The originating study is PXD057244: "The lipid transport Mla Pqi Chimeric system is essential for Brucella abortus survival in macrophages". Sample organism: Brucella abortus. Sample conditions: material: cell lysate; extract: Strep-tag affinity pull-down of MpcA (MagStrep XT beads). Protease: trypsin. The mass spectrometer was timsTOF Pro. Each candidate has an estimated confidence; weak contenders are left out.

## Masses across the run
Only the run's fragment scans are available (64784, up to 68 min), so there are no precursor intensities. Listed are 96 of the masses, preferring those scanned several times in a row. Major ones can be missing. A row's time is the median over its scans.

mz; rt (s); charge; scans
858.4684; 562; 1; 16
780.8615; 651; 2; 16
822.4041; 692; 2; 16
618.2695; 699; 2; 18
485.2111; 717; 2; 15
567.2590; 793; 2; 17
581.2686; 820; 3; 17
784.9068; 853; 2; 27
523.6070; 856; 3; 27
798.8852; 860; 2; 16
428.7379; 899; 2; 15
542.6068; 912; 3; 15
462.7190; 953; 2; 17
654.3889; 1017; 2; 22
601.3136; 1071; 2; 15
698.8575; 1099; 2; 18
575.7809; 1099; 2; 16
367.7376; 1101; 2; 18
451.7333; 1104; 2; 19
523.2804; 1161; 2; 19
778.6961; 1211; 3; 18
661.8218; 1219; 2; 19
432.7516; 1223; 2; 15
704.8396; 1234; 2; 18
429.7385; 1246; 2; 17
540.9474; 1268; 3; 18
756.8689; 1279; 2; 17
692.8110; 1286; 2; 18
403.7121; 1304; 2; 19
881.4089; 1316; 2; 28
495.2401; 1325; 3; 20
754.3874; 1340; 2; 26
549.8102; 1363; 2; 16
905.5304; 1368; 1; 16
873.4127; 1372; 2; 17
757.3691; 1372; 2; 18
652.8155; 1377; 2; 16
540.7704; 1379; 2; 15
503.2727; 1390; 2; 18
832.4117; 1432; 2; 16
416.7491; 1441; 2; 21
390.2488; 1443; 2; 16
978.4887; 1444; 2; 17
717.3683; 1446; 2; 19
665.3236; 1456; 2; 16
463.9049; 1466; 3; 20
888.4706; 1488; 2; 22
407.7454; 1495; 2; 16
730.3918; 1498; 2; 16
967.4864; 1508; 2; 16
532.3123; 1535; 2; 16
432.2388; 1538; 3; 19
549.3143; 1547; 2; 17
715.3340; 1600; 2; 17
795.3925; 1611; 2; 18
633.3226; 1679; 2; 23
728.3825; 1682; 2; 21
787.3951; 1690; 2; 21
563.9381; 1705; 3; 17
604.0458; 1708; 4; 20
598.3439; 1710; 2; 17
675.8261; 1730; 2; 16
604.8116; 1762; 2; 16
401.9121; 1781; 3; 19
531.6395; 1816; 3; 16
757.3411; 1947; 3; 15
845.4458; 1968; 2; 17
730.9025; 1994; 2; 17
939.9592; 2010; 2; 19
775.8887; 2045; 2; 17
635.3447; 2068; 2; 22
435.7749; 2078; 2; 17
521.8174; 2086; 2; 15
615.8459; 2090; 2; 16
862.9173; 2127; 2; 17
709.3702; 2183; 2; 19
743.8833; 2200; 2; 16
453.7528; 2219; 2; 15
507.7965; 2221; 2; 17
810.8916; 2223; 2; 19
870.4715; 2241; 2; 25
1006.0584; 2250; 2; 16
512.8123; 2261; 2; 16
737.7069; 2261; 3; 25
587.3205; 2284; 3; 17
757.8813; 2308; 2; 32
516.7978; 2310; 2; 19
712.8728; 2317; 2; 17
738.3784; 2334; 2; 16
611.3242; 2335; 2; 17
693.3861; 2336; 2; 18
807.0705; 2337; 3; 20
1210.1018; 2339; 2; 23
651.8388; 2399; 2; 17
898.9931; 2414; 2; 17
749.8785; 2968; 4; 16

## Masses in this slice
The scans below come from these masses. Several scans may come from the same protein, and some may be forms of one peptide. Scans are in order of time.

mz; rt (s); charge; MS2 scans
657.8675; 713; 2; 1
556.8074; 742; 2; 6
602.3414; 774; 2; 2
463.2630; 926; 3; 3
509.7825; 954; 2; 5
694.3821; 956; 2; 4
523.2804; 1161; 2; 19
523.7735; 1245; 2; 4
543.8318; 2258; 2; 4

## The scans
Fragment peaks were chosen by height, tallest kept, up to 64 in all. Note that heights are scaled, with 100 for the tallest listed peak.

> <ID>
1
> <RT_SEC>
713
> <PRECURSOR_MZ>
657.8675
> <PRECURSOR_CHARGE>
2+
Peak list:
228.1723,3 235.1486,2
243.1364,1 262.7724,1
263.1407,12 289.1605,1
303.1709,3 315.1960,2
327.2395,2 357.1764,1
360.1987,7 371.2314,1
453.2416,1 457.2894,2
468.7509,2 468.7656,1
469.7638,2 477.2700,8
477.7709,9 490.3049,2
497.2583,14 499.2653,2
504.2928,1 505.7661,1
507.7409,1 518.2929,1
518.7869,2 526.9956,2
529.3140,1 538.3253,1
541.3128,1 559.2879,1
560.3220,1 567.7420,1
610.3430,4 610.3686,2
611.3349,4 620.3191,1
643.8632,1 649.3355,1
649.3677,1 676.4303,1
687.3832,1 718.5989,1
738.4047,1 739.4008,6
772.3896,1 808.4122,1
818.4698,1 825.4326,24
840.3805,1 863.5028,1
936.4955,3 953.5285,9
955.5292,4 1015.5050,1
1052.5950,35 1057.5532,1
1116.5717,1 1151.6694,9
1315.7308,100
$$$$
Proposed peptides: {"YVVKSQIHAGGR": "confident, 99%"}
From: Succinate--CoA ligase [ADP-forming] subunit beta (sucC, Q57AX2)
Assignments:
289.1605: y3
360.1987: y4
497.2583: y5
610.3430: y6
738.4047: y7
825.4326: y8
953.5285: y9
477.2700: y9^2
1052.5950: y10
1151.6694: y11
263.1407: b2
490.3049: b4
818.4698: b7
955.5292: b8
808.4122: y8-NH3
936.4955: y9-NH3
468.7509: y9-NH3^2
518.2929: y10-NH3^2
687.3832: b6-H2O
469.7638: b8-NH3^2
235.1486: a2
228.1723: internal-VK
327.2395: internal-VVK
477.7709: y9^2 13C

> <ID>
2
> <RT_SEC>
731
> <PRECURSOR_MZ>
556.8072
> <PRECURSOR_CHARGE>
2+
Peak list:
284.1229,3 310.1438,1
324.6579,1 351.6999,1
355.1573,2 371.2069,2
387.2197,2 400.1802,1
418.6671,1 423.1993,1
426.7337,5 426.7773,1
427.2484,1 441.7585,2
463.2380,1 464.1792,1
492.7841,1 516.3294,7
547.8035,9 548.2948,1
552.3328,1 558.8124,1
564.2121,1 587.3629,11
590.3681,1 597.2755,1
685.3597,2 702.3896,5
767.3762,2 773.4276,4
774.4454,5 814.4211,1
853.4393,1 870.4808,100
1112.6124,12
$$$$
Proposed peptides: {"ELPADAKGGVR": "confident, 99%"}
From: Succinate--CoA ligase [ADP-forming] subunit beta (sucC, Q57AX2)
Assignments:
516.3294: y5
587.3629: y6
702.3896: y7
351.6999: y7^2
773.4276: y8
387.2197: y8^2
870.4808: y9
371.2069: y4-NH3
685.3597: y7-NH3
426.7337: y9-H2O^2
547.8035: prec-H2O^2
548.2948: prec-NH3^2
1112.6124: prec
284.1229: internal-PAD

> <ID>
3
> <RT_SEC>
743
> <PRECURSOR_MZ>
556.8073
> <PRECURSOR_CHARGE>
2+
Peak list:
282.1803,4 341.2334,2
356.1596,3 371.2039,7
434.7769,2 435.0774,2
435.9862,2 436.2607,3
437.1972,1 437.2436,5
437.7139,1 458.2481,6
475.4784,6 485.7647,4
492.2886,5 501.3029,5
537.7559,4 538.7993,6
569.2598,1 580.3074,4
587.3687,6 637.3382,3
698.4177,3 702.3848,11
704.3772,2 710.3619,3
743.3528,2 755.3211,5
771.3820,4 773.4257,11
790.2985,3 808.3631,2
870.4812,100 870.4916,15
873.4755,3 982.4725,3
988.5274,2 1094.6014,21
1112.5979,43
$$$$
The same precursor as scan 2 and at about the same time. Shared peaks include scan 2's y6, y7, y8 and y9.
Proposed peptides: {"ELPADAKGGVR": "confident, 99%"}
From: Succinate--CoA ligase [ADP-forming] subunit beta (sucC, Q57AX2)
Assignments:
587.3687: y6
702.3848: y7
773.4257: y8
870.4812: y9
492.2886: y10^2
371.2039: y4-NH3
282.1803: internal-LPA

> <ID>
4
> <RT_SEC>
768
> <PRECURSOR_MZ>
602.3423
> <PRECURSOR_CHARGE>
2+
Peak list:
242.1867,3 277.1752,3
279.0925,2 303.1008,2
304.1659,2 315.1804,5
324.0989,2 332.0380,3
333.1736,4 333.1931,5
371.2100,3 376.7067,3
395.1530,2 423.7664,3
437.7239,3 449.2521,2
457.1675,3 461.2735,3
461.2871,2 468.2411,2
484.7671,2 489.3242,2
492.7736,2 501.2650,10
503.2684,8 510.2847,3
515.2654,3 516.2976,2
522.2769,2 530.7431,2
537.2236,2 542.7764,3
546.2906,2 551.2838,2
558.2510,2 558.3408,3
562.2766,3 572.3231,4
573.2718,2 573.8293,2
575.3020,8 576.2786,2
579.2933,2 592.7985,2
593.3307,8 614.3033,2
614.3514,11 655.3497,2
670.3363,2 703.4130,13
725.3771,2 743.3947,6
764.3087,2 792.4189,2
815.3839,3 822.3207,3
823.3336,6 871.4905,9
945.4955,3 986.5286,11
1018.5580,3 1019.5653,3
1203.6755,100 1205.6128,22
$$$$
Proposed peptides: {"GKFKELPADAK": "confident, 99%"}
From: Succinate--CoA ligase [ADP-forming] subunit beta (sucC, Q57AX2)
Assignments:
333.1736: y3
501.2650: y5
614.3514: y6
743.3947: y7
1018.5580: y9
573.8293: y10^2
333.1931: b3
461.2871: b4
703.4130: b6
986.5286: b9
725.3771: y7-H2O
315.1804: b3-H2O
572.3231: b5-H2O
484.7671: b9-H2O^2
593.3307: prec-H2O^2
1203.6755: prec
1019.5653: y9 13C

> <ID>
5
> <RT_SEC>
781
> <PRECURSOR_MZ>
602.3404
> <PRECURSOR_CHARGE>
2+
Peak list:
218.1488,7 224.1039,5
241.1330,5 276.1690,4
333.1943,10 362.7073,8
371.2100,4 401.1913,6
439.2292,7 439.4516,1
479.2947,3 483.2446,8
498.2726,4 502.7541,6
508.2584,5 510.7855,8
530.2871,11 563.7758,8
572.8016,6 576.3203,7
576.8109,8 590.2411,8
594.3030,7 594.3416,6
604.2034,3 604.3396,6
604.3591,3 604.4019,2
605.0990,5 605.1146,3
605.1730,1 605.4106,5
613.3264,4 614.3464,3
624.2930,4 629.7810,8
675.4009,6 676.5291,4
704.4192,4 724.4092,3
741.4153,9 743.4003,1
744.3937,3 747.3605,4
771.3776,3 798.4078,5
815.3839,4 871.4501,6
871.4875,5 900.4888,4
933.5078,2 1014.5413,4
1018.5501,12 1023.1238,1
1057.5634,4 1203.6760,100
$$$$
Same precursor as scan 4 and at about the same time. Shared peaks include scan 4's b3, y6, y7 and y9.
Proposed peptides: {"GKFKELPADAK": "probable, 90%"}
From: Succinate--CoA ligase [ADP-forming] subunit beta (sucC, Q57AX2)
Assignments:
218.1488: y2
614.3464: y6
743.4003: y7
1018.5501: y9
333.1943: b3
871.4875: b8
1057.5634: b10

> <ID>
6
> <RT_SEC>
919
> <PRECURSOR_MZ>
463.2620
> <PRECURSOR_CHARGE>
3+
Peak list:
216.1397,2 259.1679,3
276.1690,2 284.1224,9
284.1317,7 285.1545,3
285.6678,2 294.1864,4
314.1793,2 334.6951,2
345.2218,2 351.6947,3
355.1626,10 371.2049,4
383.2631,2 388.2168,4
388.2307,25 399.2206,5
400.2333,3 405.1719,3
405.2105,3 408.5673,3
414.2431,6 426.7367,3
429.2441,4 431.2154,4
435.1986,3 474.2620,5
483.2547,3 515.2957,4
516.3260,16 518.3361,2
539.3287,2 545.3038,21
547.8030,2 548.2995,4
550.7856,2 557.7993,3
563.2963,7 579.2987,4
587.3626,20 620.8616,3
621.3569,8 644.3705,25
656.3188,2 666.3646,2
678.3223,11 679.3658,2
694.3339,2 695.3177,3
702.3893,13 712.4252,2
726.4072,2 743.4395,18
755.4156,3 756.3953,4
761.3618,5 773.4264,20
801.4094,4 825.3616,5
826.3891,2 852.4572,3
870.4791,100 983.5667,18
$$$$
Compared with scan 3, this peptide measures about 275.16 Da heavier. Shared peaks include that scan's y6, y7, y8 and y9.
Proposed peptides: {"FKELPADAKGGVR": "confident, 99%"}
From: Succinate--CoA ligase [ADP-forming] subunit beta (sucC, Q57AX2)
Assignments:
388.2307: y4
516.3260: y5
587.3626: y6
294.1864: y6^2
702.3893: y7
351.6947: y7^2
773.4264: y8
870.4791: y9
983.5667: y10
620.8616: y12^2
276.1690: b2
405.2105: b3
801.4094: b7
557.7993: b11^2
314.1793: y3-NH3
371.2049: y4-NH3
285.6678: y6-NH3^2
755.4156: y8-H2O
756.3953: y8-NH3
852.4572: y9-H2O
426.7367: y9-H2O^2
547.8030: y11-H2O^2
548.2995: y11-NH3^2
334.6951: b6-H2O^2
284.1224: internal-PAD
355.1626: internal-PADA
483.2547: internal-PADAK

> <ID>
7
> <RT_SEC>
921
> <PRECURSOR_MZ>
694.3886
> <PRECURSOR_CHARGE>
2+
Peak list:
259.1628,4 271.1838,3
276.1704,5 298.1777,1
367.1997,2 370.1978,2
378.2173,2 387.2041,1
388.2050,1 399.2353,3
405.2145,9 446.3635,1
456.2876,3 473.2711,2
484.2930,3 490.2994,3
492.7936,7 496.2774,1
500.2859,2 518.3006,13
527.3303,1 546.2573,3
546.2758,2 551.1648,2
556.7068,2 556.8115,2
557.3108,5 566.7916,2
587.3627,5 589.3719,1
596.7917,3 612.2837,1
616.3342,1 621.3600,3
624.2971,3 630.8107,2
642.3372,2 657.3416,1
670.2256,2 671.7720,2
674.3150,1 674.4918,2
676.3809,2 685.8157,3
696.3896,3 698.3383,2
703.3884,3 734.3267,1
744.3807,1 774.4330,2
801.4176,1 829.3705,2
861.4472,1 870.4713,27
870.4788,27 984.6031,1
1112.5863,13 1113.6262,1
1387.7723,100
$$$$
Same neutral mass as scan 6, in a different charge state and at about the same time. Recurring here: that scan's b2, b3, b7, y6 and y9.
Proposed peptides: {"FKELPADAKGGVR": "probable, 90%"}
From: Succinate--CoA ligase [ADP-forming] subunit beta (sucC, Q57AX2)
Assignments:
587.3627: y6
870.4788: y9
556.8115: y11^2
276.1704: b2
405.2145: b3
518.3006: b4
801.4176: b7
378.2173: y8-H2O^2
387.2041: b3-H2O
500.2859: b4-H2O
490.2994: a4
1387.7723: prec

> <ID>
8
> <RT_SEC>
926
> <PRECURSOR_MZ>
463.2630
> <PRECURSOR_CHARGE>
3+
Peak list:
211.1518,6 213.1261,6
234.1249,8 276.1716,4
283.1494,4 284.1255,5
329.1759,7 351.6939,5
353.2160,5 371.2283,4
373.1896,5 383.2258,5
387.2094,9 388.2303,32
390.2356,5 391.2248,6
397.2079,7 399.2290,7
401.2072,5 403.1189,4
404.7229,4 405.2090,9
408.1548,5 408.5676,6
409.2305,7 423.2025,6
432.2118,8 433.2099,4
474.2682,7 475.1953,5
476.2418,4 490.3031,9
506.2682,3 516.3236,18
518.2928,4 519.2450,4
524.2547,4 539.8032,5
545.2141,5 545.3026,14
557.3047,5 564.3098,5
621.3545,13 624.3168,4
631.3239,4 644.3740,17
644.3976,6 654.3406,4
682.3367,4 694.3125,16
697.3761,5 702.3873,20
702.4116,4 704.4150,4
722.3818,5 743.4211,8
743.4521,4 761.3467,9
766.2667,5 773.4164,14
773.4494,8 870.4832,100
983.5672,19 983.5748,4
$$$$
Same precursor as scan 6 and at about the same time. Recurring here: scan 6's b3, y4, y5, y7, y7^2, y8, y9 and y10.
Proposed peptides: {"FKELPADAKGGVR": "confident, 99%"}
From: Succinate--CoA ligase [ADP-forming] subunit beta (sucC, Q57AX2)
Assignments:
388.2303: y4
516.3236: y5
702.3873: y7
351.6939: y7^2
773.4164: y8
387.2094: y8^2
870.4832: y9
983.5672: y10
276.1716: b2
405.2090: b3
518.2928: b4
401.2072: b7^2
490.3031: a4
353.2160: internal-KEL-H2O
371.2283: internal-KEL
397.2079: internal-LPAD

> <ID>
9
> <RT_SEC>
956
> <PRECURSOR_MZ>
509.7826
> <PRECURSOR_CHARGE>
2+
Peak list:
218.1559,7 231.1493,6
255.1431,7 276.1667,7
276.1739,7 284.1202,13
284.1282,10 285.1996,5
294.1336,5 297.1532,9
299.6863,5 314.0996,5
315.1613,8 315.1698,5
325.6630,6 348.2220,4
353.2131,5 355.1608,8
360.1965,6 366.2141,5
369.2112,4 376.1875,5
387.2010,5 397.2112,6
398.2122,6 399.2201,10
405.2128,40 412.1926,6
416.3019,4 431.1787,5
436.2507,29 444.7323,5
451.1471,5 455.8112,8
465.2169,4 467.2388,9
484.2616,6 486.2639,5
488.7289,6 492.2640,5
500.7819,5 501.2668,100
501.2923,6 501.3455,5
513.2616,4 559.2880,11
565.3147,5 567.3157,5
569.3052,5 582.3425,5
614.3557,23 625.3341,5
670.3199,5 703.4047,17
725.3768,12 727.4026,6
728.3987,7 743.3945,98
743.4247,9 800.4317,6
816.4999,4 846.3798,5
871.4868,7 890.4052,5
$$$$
Against scan 4, this peptide measures about 185.12 Da lighter. Recurring here: that scan's y5, y6 and y7. Moved by the same mass: that scan's b4 to 276.1739 (b2 here).
Proposed peptides: {"FKELPADAK": "confident, 99%"}
From: Succinate--CoA ligase [ADP-forming] subunit beta (sucC, Q57AX2)
Assignments:
501.2668: y5
614.3557: y6
743.3945: y7
871.4868: y8
436.2507: y8^2
276.1739: b2
405.2128: b3
315.1698: y3-H2O
725.3768: y7-H2O
387.2010: b3-H2O
500.7819: prec-H2O^2
355.1608: internal-PADA
397.2112: internal-LPAD

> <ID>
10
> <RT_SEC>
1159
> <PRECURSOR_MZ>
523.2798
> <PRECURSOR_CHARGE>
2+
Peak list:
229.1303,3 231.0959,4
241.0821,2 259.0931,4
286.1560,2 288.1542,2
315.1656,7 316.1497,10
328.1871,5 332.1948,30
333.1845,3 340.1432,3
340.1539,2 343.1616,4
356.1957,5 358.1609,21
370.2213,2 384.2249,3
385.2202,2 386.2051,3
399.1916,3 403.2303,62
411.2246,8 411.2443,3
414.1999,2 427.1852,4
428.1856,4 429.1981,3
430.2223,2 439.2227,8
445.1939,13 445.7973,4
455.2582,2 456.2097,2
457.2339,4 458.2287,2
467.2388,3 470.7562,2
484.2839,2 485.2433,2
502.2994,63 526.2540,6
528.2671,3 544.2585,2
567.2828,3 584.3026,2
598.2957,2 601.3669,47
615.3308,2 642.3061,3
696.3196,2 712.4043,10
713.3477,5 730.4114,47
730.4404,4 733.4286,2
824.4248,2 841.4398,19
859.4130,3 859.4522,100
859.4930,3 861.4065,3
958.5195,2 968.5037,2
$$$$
Proposed peptides: {"SVEEVVANAK": "confident, 99%"}
From: Succinate--CoA ligase [ADP-forming] subunit beta (sucC, Q57AX2)
Assignments:
332.1948: y3
403.2303: y4
502.2994: y5
601.3669: y6
730.4114: y7
859.4522: y8
958.5195: y9
316.1497: b3
445.1939: b4
544.2585: b5
315.1656: y3-NH3
385.2202: y4-H2O
386.2051: y4-NH3
712.4043: y7-H2O
841.4398: y8-H2O
470.7562: y9-H2O^2
427.1852: b4-H2O
526.2540: b5-H2O
288.1542: a3
231.0959: internal-EE-CO
241.0821: internal-EE-H2O
259.0931: internal-EE
328.1871: internal-EVV
356.1957: internal-VANA
358.1609: internal-VEE
384.2249: internal-VVAN

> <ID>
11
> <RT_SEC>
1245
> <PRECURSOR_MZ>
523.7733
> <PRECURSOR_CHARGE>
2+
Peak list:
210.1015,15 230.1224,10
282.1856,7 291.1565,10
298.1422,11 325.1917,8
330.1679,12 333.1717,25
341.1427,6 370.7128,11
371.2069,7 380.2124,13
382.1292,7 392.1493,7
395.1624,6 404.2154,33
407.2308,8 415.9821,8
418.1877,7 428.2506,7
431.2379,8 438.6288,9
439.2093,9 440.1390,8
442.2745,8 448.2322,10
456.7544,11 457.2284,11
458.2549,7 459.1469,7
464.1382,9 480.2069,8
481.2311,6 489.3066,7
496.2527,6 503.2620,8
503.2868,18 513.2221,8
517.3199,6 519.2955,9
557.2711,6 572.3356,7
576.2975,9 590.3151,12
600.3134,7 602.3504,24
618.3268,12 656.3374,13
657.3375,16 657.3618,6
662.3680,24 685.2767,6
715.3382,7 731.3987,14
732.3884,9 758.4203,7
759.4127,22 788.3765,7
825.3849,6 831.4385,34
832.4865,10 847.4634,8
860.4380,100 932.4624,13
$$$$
Against scan 10, the neutral mass is about 0.99 Da heavier. Moved by the same mass: scan 10's y4 to 404.2154, y5 to 503.2868, y6 to 602.3504, y7 to 731.3987, y8 to 860.4380.
Proposed peptides: {"SVEEVVAN[Deamidated]AK": "probable, 95%"}
From: Succinate--CoA ligase [ADP-forming] subunit beta (sucC, Q57AX2)
Assignments:
333.1717: y3
404.2154: y4
503.2868: y5
602.3504: y6
731.3987: y7
860.4380: y8
298.1422: b3-H2O
457.2284: internal-VEEV

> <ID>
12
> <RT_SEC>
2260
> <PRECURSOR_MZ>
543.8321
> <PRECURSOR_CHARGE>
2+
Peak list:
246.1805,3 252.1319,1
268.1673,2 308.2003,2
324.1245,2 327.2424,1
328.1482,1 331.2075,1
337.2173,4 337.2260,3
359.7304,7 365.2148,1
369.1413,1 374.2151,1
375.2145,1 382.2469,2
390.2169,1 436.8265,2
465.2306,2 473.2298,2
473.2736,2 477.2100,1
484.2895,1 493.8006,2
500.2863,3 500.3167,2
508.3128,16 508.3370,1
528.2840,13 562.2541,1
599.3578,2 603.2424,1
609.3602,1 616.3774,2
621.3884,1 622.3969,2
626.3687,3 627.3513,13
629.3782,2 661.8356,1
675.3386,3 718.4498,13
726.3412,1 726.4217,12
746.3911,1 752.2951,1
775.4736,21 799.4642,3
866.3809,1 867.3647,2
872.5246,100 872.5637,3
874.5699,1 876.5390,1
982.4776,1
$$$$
Proposed peptides: {"TLPGPLYVVK": "confident, 99%"}
From: Succinate--CoA ligase [ADP-forming] subunit beta (sucC, Q57AX2)
Assignments:
246.1805: y2
508.3128: y4
621.3884: y5
718.4498: y6
359.7304: y6^2
775.4736: y7
872.5246: y8
252.1319: internal-PGP
268.1673: internal-LPG
473.2736: internal-PLYV
528.2840: internal-PGPLY
627.3513: internal-PGPLYV

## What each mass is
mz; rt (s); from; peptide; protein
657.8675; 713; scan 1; YVVKSQIHAGGR; sucC
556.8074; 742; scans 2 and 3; ELPADAKGGVR; sucC
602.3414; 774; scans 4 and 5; GKFKELPADAK; sucC
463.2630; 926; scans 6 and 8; FKELPADAKGGVR; sucC
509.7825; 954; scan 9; FKELPADAK; sucC
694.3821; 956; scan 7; FKELPADAKGGVR; sucC
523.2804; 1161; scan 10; SVEEVVANAK; sucC
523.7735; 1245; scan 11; SVEEVVAN[Deamidated]AK; sucC
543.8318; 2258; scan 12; TLPGPLYVVK; sucC

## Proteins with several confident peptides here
- Scans 1, 2, 3, 4, 5, 6, 7, 8, 9, 10, 11 and 12: 7 peptides of Succinate--CoA ligase [ADP-forming] subunit beta (sucC, Q57AX2). These scans cover residues 37-54, 57-71 and 75-84 of its 398 residues.